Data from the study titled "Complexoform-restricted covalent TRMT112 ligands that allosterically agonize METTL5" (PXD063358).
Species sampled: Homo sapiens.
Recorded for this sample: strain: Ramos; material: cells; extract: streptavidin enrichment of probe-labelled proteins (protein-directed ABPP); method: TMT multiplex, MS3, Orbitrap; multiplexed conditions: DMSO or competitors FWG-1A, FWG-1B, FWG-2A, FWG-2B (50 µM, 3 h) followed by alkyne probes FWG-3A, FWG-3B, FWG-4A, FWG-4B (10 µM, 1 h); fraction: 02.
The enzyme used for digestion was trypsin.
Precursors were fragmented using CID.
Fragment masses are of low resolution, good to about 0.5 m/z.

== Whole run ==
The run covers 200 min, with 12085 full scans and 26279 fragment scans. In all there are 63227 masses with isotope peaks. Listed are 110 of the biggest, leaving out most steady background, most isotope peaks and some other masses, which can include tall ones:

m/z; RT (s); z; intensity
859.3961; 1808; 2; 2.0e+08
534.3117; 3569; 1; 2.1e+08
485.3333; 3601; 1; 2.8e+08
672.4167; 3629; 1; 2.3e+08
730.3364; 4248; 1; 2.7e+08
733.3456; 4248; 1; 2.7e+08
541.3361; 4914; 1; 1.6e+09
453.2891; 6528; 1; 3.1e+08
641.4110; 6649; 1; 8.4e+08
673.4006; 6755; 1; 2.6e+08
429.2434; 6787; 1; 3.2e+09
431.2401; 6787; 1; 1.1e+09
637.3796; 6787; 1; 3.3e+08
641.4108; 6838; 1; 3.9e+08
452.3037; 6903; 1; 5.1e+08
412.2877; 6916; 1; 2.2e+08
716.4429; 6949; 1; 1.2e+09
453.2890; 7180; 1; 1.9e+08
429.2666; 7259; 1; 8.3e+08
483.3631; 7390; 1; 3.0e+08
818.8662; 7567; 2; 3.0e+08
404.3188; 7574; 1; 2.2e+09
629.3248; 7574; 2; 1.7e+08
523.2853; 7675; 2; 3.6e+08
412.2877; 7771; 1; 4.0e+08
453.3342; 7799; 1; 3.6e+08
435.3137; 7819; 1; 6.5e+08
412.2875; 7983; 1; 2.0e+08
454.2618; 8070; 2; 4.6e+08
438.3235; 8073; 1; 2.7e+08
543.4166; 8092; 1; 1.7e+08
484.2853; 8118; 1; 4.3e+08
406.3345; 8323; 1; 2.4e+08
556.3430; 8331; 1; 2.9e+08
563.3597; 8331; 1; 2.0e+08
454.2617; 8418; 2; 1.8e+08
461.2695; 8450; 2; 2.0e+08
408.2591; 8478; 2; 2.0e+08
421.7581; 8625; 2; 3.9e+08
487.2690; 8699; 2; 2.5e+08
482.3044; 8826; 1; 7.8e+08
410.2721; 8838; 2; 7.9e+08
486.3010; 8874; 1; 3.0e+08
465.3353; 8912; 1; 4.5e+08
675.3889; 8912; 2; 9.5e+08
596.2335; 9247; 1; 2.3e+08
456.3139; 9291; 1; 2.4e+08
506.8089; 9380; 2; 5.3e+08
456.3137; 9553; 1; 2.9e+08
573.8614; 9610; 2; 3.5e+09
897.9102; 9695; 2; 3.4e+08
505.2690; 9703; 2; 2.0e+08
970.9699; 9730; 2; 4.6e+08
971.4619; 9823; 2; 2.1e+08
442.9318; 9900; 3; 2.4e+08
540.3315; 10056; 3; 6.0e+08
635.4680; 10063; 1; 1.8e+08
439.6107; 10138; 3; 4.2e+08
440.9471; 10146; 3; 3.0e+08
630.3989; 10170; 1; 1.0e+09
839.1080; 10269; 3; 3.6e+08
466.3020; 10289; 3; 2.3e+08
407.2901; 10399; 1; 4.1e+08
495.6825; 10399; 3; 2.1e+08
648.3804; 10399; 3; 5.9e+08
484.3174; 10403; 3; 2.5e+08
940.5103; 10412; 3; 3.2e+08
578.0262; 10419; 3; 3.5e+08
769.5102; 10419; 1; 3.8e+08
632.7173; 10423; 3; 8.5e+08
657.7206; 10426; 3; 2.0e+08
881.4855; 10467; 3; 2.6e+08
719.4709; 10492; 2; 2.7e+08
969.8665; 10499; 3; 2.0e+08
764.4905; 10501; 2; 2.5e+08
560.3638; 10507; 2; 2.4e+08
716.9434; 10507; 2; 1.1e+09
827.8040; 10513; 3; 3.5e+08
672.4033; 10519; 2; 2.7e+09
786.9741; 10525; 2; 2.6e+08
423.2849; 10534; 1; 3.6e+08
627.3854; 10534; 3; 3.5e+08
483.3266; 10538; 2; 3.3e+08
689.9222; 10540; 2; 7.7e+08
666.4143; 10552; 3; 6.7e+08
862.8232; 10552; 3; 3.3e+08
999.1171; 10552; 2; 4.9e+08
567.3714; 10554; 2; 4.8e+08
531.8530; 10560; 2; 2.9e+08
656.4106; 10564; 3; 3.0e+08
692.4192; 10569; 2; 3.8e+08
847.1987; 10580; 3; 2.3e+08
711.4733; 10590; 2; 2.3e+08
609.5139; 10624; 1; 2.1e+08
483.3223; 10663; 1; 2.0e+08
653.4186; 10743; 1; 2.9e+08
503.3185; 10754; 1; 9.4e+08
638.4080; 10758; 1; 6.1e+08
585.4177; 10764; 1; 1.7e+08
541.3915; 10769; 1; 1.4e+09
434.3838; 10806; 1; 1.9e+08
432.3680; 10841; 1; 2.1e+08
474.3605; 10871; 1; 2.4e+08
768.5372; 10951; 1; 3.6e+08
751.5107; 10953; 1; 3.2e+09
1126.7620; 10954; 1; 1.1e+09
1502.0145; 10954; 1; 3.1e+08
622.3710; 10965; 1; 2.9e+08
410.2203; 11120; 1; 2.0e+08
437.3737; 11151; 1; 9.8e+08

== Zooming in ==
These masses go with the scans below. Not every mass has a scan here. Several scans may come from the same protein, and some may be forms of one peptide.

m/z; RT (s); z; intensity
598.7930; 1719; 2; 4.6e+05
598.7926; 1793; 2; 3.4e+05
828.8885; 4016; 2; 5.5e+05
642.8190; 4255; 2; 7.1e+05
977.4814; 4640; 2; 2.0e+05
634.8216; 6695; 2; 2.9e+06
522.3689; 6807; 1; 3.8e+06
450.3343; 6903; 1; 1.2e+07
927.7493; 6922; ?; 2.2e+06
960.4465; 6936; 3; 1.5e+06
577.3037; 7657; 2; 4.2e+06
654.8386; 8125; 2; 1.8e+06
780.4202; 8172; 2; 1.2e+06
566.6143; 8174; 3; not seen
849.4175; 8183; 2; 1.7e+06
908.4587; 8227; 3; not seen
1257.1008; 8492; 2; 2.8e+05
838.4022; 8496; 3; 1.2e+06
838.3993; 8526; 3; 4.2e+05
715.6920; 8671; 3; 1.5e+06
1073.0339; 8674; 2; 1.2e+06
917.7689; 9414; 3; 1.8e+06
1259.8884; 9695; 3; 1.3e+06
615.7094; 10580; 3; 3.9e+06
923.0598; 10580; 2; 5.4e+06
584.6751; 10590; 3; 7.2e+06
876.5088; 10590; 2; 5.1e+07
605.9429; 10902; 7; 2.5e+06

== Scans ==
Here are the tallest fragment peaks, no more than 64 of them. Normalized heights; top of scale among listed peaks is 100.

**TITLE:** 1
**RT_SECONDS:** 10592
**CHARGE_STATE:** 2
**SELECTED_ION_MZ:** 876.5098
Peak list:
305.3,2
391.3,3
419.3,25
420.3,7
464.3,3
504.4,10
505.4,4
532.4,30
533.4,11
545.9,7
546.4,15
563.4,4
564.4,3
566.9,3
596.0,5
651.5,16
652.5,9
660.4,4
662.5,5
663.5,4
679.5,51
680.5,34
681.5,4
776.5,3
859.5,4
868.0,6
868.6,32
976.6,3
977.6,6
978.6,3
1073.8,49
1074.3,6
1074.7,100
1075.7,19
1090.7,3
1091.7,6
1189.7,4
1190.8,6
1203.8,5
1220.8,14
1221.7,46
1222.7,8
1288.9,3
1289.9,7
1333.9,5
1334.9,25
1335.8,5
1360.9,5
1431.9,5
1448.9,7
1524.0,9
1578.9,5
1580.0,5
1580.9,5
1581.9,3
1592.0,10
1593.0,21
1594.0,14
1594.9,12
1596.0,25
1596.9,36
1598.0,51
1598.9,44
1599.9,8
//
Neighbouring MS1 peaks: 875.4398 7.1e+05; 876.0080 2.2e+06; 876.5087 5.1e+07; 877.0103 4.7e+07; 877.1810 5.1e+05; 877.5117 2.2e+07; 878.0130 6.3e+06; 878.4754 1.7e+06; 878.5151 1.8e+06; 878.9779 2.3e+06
Assignments: 464.3 y4, 563.4 y5, 976.6 y9, 1073.8 y10, 1220.8 y11, 1333.9 y12, 419.3 b1, 532.4 b2, 679.5 b3, 776.5 b4, 977.6 b6, 1090.7 b7, 1189.7 b8, 1288.9 b9, 305.3 y2-NH3, 546.4 y5-NH3, 1203.8 y11-NH3, 391.3 a1, 504.4 a2, 651.5 a3, 420.3 b1 isotope, 533.4 b2 isotope, 978.6 b6 isotope
Proposed sequence: (tmtpro)-NLFPSNLVVAAFR (confidence 0.99)
From: Neutral amino acid transporter A (SLC1A4, P43007)

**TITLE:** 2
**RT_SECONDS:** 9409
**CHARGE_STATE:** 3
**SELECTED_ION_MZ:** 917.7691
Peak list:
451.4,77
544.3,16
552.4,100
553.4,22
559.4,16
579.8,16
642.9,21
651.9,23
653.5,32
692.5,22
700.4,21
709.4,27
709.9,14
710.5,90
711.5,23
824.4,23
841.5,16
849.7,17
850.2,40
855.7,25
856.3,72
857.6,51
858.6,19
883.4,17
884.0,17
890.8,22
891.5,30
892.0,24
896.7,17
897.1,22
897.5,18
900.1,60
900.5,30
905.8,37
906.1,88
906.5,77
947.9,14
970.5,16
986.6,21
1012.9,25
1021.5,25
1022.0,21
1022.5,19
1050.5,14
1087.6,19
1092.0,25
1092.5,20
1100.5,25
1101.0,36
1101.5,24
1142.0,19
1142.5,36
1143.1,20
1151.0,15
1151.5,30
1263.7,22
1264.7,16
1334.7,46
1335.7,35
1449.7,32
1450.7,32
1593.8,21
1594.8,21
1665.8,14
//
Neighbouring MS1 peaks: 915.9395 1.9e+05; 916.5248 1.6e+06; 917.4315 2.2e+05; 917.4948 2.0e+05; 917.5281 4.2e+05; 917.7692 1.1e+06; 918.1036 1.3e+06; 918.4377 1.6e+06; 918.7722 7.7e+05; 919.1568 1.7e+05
Assignments: 451.4 y1, 552.4 y2, 653.5 y3, 710.5 y4, 857.6 y5, 986.6 y6, 1087.6 y7, 544.3 y7²⁺, 579.8 y8²⁺, 651.9 y10²⁺, 709.4 y11²⁺, 891.5 y15²⁺, 841.5 b8, 970.5 b9, 1263.7 b12, 1334.7 b13, 1449.7 b14, 1593.8 b16, 883.4 b18²⁺, 947.9 b19²⁺, 1021.5 b20²⁺, 1100.5 b22²⁺, 1151.0 b23²⁺, 692.5 y4-H2O, 553.4 y2 isotope, 711.5 y4 isotope, 858.6 y5 isotope, 1264.7 b12 isotope, 1335.7 b13 isotope, 1450.7 b14 isotope, 1594.8 b16 isotope
Proposed sequence: DAPSLEEVEGHVADGSATEM(ox)GTTK(tmtpro) (confidence 0.99)
From: Condensin complex subunit 2 (NCAPH, Q15003)

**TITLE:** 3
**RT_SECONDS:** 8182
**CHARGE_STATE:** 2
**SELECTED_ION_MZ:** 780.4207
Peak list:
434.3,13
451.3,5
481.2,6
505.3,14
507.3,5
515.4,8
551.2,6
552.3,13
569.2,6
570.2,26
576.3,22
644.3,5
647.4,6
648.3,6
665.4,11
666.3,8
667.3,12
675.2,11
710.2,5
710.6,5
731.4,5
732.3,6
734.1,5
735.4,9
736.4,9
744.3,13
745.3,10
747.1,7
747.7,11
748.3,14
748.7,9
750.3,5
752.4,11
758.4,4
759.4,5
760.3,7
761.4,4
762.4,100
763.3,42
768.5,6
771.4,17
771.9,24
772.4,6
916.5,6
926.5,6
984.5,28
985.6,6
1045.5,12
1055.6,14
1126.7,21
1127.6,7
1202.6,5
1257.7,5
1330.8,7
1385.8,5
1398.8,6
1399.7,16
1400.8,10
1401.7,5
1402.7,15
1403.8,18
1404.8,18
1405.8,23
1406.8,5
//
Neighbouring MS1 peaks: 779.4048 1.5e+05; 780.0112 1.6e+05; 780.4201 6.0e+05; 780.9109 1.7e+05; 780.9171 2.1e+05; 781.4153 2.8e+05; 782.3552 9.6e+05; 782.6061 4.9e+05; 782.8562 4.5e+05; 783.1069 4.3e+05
Assignments: 515.4 y4, 644.3 y5, 984.5 y8, 1055.6 y9, 1126.7 y10, 434.3 b1, 505.3 b2, 576.3 b3, 916.5 b6, 1045.5 b7, 1257.7 b9, 1385.8 b10, 771.4 precursor-H2O²⁺, 985.6 y8 isotope, 1127.6 y10 isotope
Proposed sequence: (tmtpro)-EAAPNEELVQR (confidence 0.99)
From: tRNA-splicing endonuclease subunit Sen2 (TSEN2, Q8NCE0)

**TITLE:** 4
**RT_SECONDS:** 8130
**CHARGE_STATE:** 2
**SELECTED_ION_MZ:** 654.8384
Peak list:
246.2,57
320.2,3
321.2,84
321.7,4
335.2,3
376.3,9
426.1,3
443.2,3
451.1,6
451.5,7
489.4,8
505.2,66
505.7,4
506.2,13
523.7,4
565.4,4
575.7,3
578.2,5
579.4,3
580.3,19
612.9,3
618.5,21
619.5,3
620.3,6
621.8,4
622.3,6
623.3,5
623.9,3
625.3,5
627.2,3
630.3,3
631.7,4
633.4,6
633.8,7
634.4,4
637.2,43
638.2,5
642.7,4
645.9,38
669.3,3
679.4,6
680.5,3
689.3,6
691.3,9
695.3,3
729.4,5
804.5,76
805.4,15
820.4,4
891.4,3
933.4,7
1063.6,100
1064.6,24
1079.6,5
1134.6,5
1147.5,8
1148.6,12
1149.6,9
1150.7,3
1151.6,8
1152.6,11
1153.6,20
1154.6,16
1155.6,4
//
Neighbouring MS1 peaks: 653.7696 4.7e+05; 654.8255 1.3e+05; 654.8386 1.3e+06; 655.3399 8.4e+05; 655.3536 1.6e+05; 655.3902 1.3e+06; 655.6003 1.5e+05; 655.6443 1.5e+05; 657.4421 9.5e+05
Assignments: 246.2 y2, 505.2 y5, 620.3 y6, 691.3 y7, 820.4 y8, 933.4 y9, 376.3 b1, 489.4 b2, 618.5 b3, 689.3 b4, 804.5 b5, 891.4 b6, 1063.6 b8, 1134.6 b9, 645.9 precursor-H2O²⁺, 619.5 b3 isotope, 805.4 b5 isotope, 1064.6 b8 isotope
Proposed sequence: (tmtpro)-ALEADSGDAR (confidence 0.99)
From: Suppressor APC domain-containing protein 2 (SAPCD2, Q86UD0)

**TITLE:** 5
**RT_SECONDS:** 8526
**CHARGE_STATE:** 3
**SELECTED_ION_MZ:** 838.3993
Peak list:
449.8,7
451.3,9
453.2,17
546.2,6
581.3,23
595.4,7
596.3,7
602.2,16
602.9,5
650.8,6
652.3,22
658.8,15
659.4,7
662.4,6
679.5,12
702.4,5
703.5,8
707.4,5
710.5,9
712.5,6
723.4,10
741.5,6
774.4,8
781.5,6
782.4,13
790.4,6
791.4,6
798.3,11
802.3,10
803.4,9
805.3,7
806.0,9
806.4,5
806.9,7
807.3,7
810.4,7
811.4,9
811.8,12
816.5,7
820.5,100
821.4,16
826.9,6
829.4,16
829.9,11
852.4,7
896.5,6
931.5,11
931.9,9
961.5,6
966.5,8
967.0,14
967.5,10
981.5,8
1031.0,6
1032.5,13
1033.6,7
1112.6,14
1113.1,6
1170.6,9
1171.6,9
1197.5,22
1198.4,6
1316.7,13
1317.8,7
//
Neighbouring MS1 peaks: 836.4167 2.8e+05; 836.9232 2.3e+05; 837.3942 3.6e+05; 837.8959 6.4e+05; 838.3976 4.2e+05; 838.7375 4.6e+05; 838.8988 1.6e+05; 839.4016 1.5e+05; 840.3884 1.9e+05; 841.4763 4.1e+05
Assignments: 453.2 y3, 581.3 y4, 652.3 y5, 723.4 y6, 852.4 y7, 981.5 y8, 1197.5 y10, 741.5 y14²⁺, 703.5 b3, 961.5 b5, 1032.5 b6, 602.2 b9²⁺, 1316.7 b10, 658.8 b10²⁺, 702.4 b11²⁺, 931.5 b15²⁺, 967.0 b16²⁺, 1031.0 b17²⁺, 1112.6 b18²⁺, 1033.6 b6 isotope, 1198.4 y10 isotope, 1317.8 b10 isotope
Proposed sequence: (ac)-VEK(tmtpro)EEAGGGISEEEAAQYDR (confidence 0.99)
From: SUMO-activating enzyme subunit 1 (SAE1, Q9UBE0)

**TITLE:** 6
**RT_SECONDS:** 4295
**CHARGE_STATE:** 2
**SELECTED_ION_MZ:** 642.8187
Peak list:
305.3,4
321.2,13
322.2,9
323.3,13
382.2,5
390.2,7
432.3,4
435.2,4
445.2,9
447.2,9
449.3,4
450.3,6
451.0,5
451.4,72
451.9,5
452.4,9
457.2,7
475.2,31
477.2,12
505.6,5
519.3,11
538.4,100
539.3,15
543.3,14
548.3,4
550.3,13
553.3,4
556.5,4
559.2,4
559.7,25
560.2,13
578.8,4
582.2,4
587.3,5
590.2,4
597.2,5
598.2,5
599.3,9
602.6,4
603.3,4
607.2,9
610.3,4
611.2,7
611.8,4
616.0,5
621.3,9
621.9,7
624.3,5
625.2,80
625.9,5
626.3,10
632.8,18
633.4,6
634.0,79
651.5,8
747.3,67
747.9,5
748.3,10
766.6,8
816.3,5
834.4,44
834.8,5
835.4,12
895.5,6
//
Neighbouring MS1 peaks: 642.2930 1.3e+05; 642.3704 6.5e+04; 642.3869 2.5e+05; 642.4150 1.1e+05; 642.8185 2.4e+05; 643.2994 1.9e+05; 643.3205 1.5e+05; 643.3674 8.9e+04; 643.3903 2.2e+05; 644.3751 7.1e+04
Assignments: 451.4 y1, 538.4 y2, 651.5 y3, 766.6 y4, 895.5 y5, 548.3 y7²⁺, 390.2 b3, 519.3 b4, 747.3 b6, 834.4 b7, 633.4 y3-H2O, 816.3 b7-H2O, 634.0 precursor-H2O²⁺, 539.3 y2 isotope
Proposed sequence: (ac)-M(ox)EAEDLSK(tmtpro) (confidence 0.99)
From: WD repeat- and FYVE domain-containing protein 4 (WDFY4, Q6ZS81)

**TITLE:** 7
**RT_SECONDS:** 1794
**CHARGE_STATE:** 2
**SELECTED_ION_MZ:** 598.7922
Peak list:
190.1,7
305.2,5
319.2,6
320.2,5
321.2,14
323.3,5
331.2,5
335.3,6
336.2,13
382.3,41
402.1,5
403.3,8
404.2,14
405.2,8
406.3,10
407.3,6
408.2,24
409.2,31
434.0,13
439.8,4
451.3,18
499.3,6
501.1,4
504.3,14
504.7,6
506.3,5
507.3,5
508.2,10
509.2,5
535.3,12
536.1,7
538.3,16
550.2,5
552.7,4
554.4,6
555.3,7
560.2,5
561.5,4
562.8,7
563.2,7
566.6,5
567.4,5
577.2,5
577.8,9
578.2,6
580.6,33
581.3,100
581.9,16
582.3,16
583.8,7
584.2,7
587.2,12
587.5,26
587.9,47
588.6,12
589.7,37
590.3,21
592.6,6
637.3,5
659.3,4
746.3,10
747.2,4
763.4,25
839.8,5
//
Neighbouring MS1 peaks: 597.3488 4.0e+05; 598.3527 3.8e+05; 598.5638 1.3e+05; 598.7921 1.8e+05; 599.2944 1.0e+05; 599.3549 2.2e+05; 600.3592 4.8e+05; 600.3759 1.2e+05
Assignments: 451.3 y1, 538.3 y2, 763.4 y4, 382.3 y4²⁺, 504.3 y6²⁺, 190.1 b1, 319.2 b2, 434.0 b3, 659.3 b5, 746.3 b6, 589.7 precursor-H2O²⁺, 747.2 b6 isotope
Proposed sequence: (ac)-M(ox)EDPQSK(tmtpro) (confidence 0.99)
From: 3'-5' exoribonuclease 1 (ERI1, Q8IV48)

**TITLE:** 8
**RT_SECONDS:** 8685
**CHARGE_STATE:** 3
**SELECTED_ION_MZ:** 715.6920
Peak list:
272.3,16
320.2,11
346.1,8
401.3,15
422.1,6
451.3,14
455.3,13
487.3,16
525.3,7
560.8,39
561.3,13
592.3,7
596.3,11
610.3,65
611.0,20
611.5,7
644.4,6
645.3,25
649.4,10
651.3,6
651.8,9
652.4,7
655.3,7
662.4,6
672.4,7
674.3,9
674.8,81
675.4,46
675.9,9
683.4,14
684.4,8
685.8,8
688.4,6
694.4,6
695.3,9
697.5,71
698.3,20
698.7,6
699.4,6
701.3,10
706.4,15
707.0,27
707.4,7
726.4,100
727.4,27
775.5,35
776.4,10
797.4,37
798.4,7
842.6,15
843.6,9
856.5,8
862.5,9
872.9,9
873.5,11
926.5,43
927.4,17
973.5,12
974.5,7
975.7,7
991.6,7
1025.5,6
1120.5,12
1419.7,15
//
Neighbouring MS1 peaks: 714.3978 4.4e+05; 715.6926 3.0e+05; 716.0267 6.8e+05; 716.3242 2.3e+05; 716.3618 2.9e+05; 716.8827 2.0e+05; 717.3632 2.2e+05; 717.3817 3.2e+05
Assignments: 272.3 y2, 401.3 y3, 726.4 y6, 797.4 y7, 926.5 y8, 1025.5 y9, 685.8 y12²⁺, 856.5 y15²⁺, 662.4 b3, 775.5 b4, 862.5 b5, 991.6 b6, 1120.5 b7, 560.8 b7²⁺, 610.3 b8²⁺, 674.8 b9²⁺, 1419.7 b10, 872.9 b13²⁺, 644.4 b3-H2O, 645.3 b3-NH3, 973.5 b6-H2O, 727.4 y6 isotope, 776.4 b4 isotope, 798.4 y7 isotope, 927.4 y8 isotope
Proposed sequence: (tmtpro)-ENNISEEVEAPEVEPR (confidence 0.99)
From: mRNA (2'-O-methyladenosine-N(6)-)-methyltransferase (PCIF1, Q9H4Z3)

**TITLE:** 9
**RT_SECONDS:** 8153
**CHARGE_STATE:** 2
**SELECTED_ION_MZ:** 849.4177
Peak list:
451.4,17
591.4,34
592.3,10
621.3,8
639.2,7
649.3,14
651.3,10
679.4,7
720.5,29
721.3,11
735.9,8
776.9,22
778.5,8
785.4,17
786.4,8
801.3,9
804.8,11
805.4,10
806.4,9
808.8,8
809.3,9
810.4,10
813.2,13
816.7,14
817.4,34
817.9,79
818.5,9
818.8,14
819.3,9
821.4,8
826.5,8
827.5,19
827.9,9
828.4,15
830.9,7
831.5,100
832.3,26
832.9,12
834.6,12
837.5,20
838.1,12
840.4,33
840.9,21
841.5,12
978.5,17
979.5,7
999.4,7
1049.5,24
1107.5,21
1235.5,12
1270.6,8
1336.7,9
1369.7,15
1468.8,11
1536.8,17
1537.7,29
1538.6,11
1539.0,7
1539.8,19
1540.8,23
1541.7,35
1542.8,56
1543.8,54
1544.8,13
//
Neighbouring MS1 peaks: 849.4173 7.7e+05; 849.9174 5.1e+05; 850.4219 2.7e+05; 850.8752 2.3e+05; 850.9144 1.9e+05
Assignments: 591.4 y5, 1049.5 y9, 1235.5 y11, 1336.7 y12, 649.3 b4, 1107.5 b8, 1270.6 b9, 1369.7 b10, 831.5 b6-H2O, 821.4 a6, 720.5 b5 or y6, 978.5 y8 or b7, 840.4 precursor-H2O²⁺, 592.3 y5 isotope, 832.3 b6-H2O isotope
Proposed sequence: (tmtpro)-GTGEAEEEYVGPR (confidence 0.99)
From: Bystin (BYSL, Q13895)

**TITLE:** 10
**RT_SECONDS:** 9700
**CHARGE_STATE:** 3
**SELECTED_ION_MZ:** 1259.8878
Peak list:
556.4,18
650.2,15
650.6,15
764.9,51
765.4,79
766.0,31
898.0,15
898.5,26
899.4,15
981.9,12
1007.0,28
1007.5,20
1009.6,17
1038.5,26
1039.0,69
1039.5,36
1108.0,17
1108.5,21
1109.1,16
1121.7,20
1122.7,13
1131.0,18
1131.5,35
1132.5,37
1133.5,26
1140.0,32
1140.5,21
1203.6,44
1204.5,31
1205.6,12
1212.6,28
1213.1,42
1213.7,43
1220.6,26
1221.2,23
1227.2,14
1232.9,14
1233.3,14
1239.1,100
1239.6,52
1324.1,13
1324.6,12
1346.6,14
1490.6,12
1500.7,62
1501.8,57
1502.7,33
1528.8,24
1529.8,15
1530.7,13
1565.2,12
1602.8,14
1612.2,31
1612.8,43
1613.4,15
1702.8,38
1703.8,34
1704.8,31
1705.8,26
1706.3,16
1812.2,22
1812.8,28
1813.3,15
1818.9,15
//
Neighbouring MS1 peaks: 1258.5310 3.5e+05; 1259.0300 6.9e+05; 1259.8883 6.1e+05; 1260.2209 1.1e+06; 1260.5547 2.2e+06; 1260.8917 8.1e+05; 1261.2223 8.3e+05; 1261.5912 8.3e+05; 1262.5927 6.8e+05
Assignments: 556.4 y5, 1132.5 y10, 1203.6 y11, 1500.7 y14, 1702.8 y16, 1121.7 b7, 1528.8 b10, 764.9 b10²⁺, 1038.5 b15²⁺, 1612.2 b26²⁺, 1812.2 b30²⁺, 1602.8 b26-H2O²⁺, 1122.7 b7 isotope, 1133.5 y10 isotope, 1204.5 y11 isotope, 1501.8 y14 isotope, 1529.8 b10 isotope, 1703.8 y16 isotope
Proposed sequence: (tmtpro)-TEDSIRDYEDGM(ox)EVDTTPTVAGQFEDADVDH (confidence 0.90)
From: Methylosome subunit pICln (CLNS1A, P54105)

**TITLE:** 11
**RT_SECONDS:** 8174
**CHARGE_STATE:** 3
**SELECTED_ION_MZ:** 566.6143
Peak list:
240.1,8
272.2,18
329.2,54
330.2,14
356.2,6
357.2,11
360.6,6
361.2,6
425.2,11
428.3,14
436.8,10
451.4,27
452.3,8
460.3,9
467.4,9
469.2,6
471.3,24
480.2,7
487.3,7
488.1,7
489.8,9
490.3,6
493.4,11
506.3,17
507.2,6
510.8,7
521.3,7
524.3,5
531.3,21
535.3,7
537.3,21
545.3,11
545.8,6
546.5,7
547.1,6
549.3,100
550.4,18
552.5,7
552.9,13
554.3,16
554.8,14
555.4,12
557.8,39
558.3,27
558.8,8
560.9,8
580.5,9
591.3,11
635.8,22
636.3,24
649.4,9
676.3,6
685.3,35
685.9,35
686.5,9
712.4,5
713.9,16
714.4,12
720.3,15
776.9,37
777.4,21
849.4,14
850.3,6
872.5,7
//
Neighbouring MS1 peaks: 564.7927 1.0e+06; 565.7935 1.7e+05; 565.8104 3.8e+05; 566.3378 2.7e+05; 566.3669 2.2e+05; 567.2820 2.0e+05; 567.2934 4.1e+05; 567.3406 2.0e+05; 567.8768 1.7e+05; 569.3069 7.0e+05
Assignments: 272.2 y2, 329.2 y3, 428.3 y4, 591.3 y5, 649.4 b4, 554.3 b8²⁺, 636.3 b9²⁺, 685.3 b10²⁺, 713.9 b11²⁺, 545.3 b8-H2O²⁺, 676.3 b10-H2O²⁺, 425.2 y7²⁺ or b6²⁺, 489.8 y8²⁺ or b7²⁺, 720.3 y6 or b5, 849.4 y7 or b6, 560.9 precursor-H2O³⁺
Proposed sequence: (tmtpro)-GTGEAEEEYVGPR (confidence 0.90)
From: Bystin (BYSL, Q13895)

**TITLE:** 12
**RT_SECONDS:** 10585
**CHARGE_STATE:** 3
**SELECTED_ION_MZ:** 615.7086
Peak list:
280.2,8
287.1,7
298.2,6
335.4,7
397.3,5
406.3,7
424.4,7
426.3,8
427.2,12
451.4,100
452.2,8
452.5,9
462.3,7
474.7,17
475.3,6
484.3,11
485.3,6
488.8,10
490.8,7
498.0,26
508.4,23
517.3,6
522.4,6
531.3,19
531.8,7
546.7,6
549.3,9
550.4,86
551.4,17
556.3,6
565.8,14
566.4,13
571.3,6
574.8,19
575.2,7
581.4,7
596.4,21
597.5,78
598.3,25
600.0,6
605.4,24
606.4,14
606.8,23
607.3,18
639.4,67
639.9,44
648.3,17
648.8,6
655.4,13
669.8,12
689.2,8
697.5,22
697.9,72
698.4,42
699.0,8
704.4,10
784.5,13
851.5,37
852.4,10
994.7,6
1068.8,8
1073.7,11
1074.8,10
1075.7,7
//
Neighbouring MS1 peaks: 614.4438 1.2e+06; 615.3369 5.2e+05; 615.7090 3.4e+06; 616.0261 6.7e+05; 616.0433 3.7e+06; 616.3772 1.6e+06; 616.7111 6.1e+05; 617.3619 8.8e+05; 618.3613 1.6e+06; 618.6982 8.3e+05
Assignments: 451.4 y1, 550.4 y2, 697.5 y3, 784.5 y4, 994.7 y6, 498.0 y6²⁺, 571.3 y7²⁺, 704.4 b5, 851.5 b6, 426.3 b6²⁺, 474.7 b7²⁺, 531.3 b8²⁺, 574.8 b9²⁺, 697.9 b11²⁺, 488.8 y6-H2O²⁺, 522.4 b8-H2O²⁺, 565.8 b9-H2O²⁺, 639.4 b10-H2O²⁺, 551.4 y2 isotope, 852.4 b6 isotope
Proposed sequence: (tmtpro)-GATGIFPLSFVK(tmtpro) (confidence 0.99)
From: Neutrophil cytosol factor 4 (NCF4, Q15080)

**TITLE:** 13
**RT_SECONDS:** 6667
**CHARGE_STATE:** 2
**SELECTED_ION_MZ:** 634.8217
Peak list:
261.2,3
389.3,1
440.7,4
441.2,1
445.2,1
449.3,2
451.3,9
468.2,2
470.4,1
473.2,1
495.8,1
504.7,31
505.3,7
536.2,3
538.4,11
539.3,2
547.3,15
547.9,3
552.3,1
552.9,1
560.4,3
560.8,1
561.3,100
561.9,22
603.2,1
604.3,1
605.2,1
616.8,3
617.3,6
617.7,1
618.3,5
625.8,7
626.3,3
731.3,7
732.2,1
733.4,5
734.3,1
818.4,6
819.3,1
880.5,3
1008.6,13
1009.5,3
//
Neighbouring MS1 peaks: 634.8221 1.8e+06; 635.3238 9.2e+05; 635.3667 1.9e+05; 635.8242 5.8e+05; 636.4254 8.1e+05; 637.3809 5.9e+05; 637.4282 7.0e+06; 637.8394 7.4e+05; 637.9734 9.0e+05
Against scan 6, this peptide measures about 15.99 Da lighter. Recurring here: that scan's y1 and y2. Moved by the same mass: scan 6's b6 to 731.3, b7 to 818.4.
Assignments: 451.3 y1, 538.4 y2, 731.3 b6, 818.4 b7, 625.8 precursor-H2O²⁺, 539.3 y2 isotope, 732.2 b6 isotope, 819.3 b7 isotope
Proposed sequence: (ac)-MEAEDLSK(tmtpro) (confidence 0.90)
From: WD repeat- and FYVE domain-containing protein 4 (WDFY4, Q6ZS81)

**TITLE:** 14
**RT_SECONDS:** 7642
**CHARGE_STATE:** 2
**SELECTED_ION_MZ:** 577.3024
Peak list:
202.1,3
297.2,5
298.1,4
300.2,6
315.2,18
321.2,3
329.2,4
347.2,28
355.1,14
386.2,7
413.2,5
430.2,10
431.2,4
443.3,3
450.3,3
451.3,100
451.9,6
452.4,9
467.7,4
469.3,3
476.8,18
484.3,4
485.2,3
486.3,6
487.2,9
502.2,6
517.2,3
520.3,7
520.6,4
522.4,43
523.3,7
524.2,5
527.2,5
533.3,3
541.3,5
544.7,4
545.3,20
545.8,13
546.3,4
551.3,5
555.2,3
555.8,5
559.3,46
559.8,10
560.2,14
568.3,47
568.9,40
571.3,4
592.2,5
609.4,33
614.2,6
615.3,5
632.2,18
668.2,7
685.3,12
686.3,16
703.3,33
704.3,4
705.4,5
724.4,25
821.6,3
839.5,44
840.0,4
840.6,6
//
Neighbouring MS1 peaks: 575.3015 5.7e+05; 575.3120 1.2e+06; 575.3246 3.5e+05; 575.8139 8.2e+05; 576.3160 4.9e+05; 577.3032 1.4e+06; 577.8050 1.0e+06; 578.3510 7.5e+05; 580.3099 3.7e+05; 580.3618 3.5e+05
Assignments: 451.3 y1, 522.4 y2, 609.4 y3, 724.4 y4, 839.5 y5, 476.8 y6²⁺, 202.1 b2, 315.2 b3, 430.2 b4, 545.3 b5, 632.2 b6, 703.3 b7, 297.2 b3-H2O, 413.2 b4-NH3, 527.2 b5-H2O, 614.2 b6-H2O, 685.3 b7-H2O, 686.3 b7-NH3, 517.2 a5, 568.3 precursor-H2O²⁺, 431.2 b4 isotope, 523.3 y2 isotope, 704.3 b7 isotope
Proposed sequence: NSLDDSAK(tmtpro) (confidence 0.99)
From: Signal peptidase complex subunit 2 (SPCS2, Q15005)

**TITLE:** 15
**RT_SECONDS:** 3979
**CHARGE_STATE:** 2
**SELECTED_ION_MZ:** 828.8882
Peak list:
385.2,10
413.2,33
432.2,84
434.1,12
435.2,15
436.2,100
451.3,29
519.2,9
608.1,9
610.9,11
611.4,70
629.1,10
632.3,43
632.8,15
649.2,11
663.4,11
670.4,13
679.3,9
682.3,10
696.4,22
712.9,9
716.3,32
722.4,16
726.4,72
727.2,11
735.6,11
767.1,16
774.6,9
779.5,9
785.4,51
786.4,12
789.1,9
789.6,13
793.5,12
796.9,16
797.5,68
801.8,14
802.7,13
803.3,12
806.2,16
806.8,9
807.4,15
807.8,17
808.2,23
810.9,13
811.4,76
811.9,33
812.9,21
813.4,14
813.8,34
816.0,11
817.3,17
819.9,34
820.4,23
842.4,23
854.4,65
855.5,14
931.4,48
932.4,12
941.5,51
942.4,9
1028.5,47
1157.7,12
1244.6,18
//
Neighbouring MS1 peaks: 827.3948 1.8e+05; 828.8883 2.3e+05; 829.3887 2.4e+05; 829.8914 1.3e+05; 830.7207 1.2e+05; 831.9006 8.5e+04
Assignments: 451.3 y1, 611.4 y2, 726.4 y3, 797.5 y4, 854.4 y5, 941.5 y6, 1028.5 y7, 1157.7 y8, 1244.6 y9, 413.2 b4, 716.3 b7, 803.3 b8, 931.4 b10, 785.4 b8-H2O, 842.4 b9-H2O, 385.2 a4, 819.9 precursor-H2O²⁺, 786.4 b8-H2O isotope, 855.5 y5 isotope, 932.4 b10 isotope, 942.4 y6 isotope
Proposed sequence: (ac)-AADISESSGADC(cam)K(tmtpro) (confidence 0.99)
From: Density-regulated protein (DENR, O43583)

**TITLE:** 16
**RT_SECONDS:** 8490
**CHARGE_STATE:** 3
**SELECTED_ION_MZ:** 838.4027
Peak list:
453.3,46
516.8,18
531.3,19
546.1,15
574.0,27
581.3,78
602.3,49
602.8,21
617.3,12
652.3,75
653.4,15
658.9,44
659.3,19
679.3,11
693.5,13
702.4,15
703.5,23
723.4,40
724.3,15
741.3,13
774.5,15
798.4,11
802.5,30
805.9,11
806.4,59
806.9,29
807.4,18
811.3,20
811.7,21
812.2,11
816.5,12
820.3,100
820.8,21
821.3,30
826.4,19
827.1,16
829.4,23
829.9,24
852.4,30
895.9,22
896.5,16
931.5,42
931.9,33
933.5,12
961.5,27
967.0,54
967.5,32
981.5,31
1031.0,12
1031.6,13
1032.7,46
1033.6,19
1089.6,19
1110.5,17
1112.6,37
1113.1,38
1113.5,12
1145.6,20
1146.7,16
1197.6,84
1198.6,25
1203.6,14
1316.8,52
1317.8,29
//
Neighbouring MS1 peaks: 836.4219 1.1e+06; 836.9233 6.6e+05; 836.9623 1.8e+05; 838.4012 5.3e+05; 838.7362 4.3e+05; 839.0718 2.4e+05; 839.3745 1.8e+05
Same precursor as scan 5. Shared peaks include scan 5's y3, y4, y5, y6, y7, y8, y10 and y14²⁺.
Assignments: 453.3 y3, 581.3 y4, 652.3 y5, 723.4 y6, 852.4 y7, 981.5 y8, 1110.5 y9, 1197.6 y10, 741.3 y14²⁺, 703.5 b3, 961.5 b5, 1032.7 b6, 516.8 b6²⁺, 1089.6 b7, 574.0 b8²⁺, 1203.6 b9, 602.3 b9²⁺, 1316.8 b10, 658.9 b10²⁺, 702.4 b11²⁺, 895.9 b14²⁺, 931.5 b15²⁺, 967.0 b16²⁺, 1031.0 b17²⁺, 1112.6 b18²⁺, 693.5 b11-H2O²⁺, 933.5 a5, 653.4 y5 isotope, 724.3 y6 isotope, 1033.6 b6 isotope, 1198.6 y10 isotope, 1317.8 b10 isotope
Proposed sequence: (ac)-VEK(tmtpro)EEAGGGISEEEAAQYDR (confidence 0.99)
From: SUMO-activating enzyme subunit 1 (SAE1, Q9UBE0)

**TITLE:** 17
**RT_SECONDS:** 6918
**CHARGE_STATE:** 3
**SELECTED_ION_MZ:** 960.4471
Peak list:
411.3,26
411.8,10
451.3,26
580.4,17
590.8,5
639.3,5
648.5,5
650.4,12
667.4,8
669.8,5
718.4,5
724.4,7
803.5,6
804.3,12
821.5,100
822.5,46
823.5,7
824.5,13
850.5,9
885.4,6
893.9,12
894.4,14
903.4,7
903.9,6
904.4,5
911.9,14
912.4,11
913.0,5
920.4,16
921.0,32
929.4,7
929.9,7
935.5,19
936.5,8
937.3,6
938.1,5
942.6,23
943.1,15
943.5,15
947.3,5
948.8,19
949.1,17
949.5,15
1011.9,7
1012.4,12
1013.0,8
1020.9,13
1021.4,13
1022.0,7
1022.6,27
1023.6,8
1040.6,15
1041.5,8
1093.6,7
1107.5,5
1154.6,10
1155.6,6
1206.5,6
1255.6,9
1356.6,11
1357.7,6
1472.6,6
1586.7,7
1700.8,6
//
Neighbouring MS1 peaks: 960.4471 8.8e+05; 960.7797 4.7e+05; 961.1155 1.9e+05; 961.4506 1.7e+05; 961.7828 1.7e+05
Assignments: 451.3 y1, 580.4 y2, 667.4 y3, 724.4 y4, 821.5 y5, 411.3 y5²⁺, 935.5 y6, 1022.6 y7, 1093.6 y8, 590.8 y9²⁺, 650.4 b3, 824.5 b5, 1040.6 b7, 1154.6 b8, 1255.6 b9, 1356.6 b10, 850.5 b13²⁺, 893.9 b14²⁺, 929.4 b15²⁺, 803.5 y5-H2O, 1020.9 b17-H2O²⁺, 920.4 y15²⁺ or b15-H2O²⁺, 822.5 y5 isotope, 936.5 y6 isotope, 1023.6 y7 isotope, 1041.5 b7 isotope, 1155.6 b8 isotope, 1357.7 b10 isotope
Proposed sequence: (tmtpro)-DTESSSENTTDNNSASNPGSEK(tmtpro) (confidence 0.99)
From: Trinucleotide repeat-containing gene 6B protein (TNRC6B, Q9UPQ9)

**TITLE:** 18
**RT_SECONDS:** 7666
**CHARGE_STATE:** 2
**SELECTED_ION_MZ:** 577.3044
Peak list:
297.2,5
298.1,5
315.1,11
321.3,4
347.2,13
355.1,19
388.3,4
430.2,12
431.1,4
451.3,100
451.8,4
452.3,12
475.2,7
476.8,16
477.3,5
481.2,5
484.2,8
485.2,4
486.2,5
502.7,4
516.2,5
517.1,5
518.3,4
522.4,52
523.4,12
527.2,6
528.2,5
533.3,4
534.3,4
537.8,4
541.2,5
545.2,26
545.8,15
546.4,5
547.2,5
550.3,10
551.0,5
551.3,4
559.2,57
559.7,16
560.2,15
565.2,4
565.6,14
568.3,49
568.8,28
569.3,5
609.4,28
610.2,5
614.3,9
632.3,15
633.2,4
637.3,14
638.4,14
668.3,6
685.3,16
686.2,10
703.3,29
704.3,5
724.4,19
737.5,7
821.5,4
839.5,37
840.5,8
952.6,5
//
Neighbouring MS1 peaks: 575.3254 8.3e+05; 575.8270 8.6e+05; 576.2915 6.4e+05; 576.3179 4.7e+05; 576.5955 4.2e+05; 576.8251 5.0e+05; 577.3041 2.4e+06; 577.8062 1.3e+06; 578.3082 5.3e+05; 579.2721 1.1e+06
Same precursor as scan 14 and at about the same time. Shared peaks include scan 14's b6, b7, y1, y2, y3, y4, y5 and y6²⁺.
Assignments: 451.3 y1, 522.4 y2, 609.4 y3, 724.4 y4, 839.5 y5, 952.6 y6, 476.8 y6²⁺, 315.1 b3, 430.2 b4, 545.2 b5, 632.3 b6, 703.3 b7, 821.5 y5-H2O, 297.2 b3-H2O, 527.2 b5-H2O, 614.3 b6-H2O, 685.3 b7-H2O, 568.3 precursor-H2O²⁺, 431.1 b4 isotope, 523.4 y2 isotope, 610.2 y3 isotope, 633.2 b6 isotope, 704.3 b7 isotope, 840.5 y5 isotope
Proposed sequence: NSLDDSAK(tmtpro) (confidence 0.99)
From: Signal peptidase complex subunit 2 (SPCS2, Q15005)

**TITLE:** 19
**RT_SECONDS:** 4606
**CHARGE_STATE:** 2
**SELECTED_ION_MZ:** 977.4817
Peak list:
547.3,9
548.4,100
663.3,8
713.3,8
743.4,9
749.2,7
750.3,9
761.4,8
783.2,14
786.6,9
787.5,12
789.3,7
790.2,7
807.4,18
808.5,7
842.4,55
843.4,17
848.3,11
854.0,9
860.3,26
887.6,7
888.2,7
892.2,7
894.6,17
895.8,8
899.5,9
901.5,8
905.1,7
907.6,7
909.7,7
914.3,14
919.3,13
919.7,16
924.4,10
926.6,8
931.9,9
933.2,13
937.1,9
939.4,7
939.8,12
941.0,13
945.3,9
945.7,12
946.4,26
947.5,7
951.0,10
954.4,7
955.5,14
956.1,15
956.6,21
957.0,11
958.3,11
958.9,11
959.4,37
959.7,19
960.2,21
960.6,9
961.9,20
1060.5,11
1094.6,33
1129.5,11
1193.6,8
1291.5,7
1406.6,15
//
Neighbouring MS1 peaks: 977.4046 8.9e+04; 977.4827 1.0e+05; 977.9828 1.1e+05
Assignments: 548.4 y2, 663.3 y3, 807.4 y5, 894.6 y6, 1094.6 y8, 1193.6 y9, 761.4 b7, 860.3 b8, 1060.5 b10, 1291.5 b13, 1406.6 b14, 842.4 b8-H2O, 955.5 b9-H2O, 1129.5 b11-H2O, 808.5 y5 isotope, 843.4 b8-H2O isotope, 895.8 y6 isotope
Proposed sequence: (ac)-SEGESQTVLSSGSDPK(tmtpro) (confidence 0.99)
From: Nuclear receptor-binding protein (NRBP1, Q9UHY1)

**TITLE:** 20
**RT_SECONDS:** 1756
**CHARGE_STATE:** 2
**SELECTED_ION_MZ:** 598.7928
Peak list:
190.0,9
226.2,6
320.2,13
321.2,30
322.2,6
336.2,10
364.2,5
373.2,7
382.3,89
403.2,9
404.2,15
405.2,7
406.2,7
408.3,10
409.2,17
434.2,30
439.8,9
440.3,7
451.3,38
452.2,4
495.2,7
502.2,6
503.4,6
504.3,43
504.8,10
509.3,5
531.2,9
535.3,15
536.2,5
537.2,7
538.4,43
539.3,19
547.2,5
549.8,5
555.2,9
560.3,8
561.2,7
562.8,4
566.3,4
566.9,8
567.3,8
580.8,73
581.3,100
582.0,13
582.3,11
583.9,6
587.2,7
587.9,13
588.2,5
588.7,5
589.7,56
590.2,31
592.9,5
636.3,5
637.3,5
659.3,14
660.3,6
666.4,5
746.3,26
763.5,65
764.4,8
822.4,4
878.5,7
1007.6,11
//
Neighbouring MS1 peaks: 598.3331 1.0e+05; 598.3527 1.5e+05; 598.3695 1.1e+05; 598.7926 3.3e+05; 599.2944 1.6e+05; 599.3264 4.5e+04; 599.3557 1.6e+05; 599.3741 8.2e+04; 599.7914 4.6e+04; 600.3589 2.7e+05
The same precursor as scan 7. Recurring here: that scan's b3, b5, b6, y1, y2, y4, y4²⁺ and y6²⁺.
Assignments: 451.3 y1, 538.4 y2, 666.4 y3, 763.5 y4, 382.3 y4²⁺, 878.5 y5, 439.8 y5²⁺, 1007.6 y6, 504.3 y6²⁺, 190.0 b1, 434.2 b3, 531.2 b4, 659.3 b5, 746.3 b6, 589.7 precursor-H2O²⁺, 452.2 y1 isotope, 539.3 y2 isotope, 660.3 b5 isotope, 764.4 y4 isotope
Proposed sequence: (ac)-M(ox)EDPQSK(tmtpro) (confidence 0.99)
From: 3'-5' exoribonuclease 1 (ERI1, Q8IV48)

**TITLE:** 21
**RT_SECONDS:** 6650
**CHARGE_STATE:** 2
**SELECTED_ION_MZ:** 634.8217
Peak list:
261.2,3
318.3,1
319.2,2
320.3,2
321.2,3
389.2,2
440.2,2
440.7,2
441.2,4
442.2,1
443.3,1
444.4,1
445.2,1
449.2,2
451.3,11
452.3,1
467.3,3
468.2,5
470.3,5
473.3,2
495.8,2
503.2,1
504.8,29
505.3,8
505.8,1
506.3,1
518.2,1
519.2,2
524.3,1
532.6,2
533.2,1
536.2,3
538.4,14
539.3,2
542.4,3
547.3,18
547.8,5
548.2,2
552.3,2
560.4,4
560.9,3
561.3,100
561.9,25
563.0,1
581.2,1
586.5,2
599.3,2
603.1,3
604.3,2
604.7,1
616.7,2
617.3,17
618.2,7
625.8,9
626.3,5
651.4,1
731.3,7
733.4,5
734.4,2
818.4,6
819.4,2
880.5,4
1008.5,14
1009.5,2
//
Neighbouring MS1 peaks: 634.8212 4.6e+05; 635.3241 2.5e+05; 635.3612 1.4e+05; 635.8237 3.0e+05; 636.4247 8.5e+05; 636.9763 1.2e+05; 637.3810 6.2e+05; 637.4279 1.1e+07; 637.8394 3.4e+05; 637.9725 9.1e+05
The same precursor as scan 13 and at about the same time. The peaks in common include that scan's b6, b7, y1 and y2.
Assignments: 451.3 y1, 538.4 y2, 618.2 b5, 731.3 b6, 818.4 b7, 625.8 precursor-H2O²⁺, 452.3 y1 isotope, 539.3 y2 isotope, 819.4 b7 isotope
Proposed sequence: (ac)-MEAEDLSK(tmtpro) (confidence 0.90)
From: WD repeat- and FYVE domain-containing protein 4 (WDFY4, Q6ZS81)

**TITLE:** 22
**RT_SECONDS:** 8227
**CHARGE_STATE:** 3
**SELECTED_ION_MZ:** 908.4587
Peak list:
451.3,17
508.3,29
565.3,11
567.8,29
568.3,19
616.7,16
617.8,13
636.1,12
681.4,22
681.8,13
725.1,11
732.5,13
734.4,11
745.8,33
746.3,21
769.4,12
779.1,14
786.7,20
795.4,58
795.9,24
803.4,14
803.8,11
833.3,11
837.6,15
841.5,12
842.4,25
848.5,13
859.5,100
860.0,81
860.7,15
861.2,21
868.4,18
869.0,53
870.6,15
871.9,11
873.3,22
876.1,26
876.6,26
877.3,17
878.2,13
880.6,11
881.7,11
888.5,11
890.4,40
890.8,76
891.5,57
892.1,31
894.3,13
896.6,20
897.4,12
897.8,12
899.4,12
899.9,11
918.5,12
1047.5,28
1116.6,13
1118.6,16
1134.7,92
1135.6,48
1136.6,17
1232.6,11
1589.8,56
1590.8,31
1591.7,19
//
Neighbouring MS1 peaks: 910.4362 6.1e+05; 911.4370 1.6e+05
Assignments: 451.3 y1, 508.3 y2, 837.6 y6, 1134.7 y9, 567.8 y9²⁺, 803.4 y14²⁺, 918.5 b6, 1047.5 b7, 1118.6 b8, 1232.6 b10, 681.4 b11²⁺, 745.8 b12²⁺, 1589.8 b13, 795.4 b13²⁺, 891.5 y7-NH3, 1116.6 y9-H2O, 899.4 b15-H2O²⁺, 1135.6 y9 isotope, 1590.8 b13 isotope
Proposed sequence: (tmtpro)-GQEADLEAGGEEVPEANGSAGK(tmtpro) (confidence 0.90)
From: Cell growth-regulating nucleolar protein (LYAR, Q9NX58)

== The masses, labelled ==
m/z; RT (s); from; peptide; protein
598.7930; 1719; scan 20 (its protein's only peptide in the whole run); (ac)-M(ox)EDPQSK(tmtpro); ERI1 (rests on one peptide)
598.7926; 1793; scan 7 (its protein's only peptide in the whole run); (ac)-M(ox)EDPQSK(tmtpro); ERI1 (rests on one peptide)
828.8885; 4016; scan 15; (ac)-AADISESSGADC(cam)K(tmtpro); DENR
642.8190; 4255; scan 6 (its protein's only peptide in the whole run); (ac)-M(ox)EAEDLSK(tmtpro); WDFY4 (rests on one peptide)
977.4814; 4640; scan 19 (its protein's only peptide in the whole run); (ac)-SEGESQTVLSSGSDPK(tmtpro); NRBP1 (rests on one peptide)
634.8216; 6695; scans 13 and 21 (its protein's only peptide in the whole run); (ac)-MEAEDLSK(tmtpro); WDFY4 (rests on one peptide)
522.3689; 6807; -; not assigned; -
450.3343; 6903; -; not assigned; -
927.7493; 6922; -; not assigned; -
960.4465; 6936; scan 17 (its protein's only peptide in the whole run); (tmtpro)-DTESSSENTTDNNSASNPGSEK(tmtpro); TNRC6B (rests on one peptide)
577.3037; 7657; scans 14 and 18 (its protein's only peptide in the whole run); NSLDDSAK(tmtpro); SPCS2 (rests on one peptide)
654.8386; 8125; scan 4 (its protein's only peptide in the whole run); (tmtpro)-ALEADSGDAR; SAPCD2 (rests on one peptide)
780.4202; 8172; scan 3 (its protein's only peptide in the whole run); (tmtpro)-EAAPNEELVQR; TSEN2 (rests on one peptide)
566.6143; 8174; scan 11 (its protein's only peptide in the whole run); (tmtpro)-GTGEAEEEYVGPR; BYSL (rests on one peptide)
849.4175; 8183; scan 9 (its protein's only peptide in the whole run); (tmtpro)-GTGEAEEEYVGPR; BYSL (rests on one peptide)
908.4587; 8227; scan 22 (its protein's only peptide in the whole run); (tmtpro)-GQEADLEAGGEEVPEANGSAGK(tmtpro); LYAR (rests on one peptide)
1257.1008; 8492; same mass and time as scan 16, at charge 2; (ac)-VEK(tmtpro)EEAGGGISEEEAAQYDR; SAE1
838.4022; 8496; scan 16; (ac)-VEK(tmtpro)EEAGGGISEEEAAQYDR; SAE1
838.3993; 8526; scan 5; (ac)-VEK(tmtpro)EEAGGGISEEEAAQYDR; SAE1
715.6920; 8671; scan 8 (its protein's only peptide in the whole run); (tmtpro)-ENNISEEVEAPEVEPR; PCIF1 (rests on one peptide)
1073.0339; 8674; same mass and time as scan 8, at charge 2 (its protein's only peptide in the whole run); (tmtpro)-ENNISEEVEAPEVEPR; PCIF1 (rests on one peptide)
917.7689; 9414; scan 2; DAPSLEEVEGHVADGSATEM(ox)GTTK(tmtpro); NCAPH
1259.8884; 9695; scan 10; (tmtpro)-TEDSIRDYEDGM(ox)EVDTTPTVAGQFEDADVDH; CLNS1A
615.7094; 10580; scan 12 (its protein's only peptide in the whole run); (tmtpro)-GATGIFPLSFVK(tmtpro); NCF4 (rests on one peptide)
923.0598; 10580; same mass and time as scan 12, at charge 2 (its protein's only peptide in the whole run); (tmtpro)-GATGIFPLSFVK(tmtpro); NCF4 (rests on one peptide)
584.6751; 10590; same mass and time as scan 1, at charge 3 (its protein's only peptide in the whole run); (tmtpro)-NLFPSNLVVAAFR; SLC1A4 (rests on one peptide)
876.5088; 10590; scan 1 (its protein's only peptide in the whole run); (tmtpro)-NLFPSNLVVAAFR; SLC1A4 (rests on one peptide)
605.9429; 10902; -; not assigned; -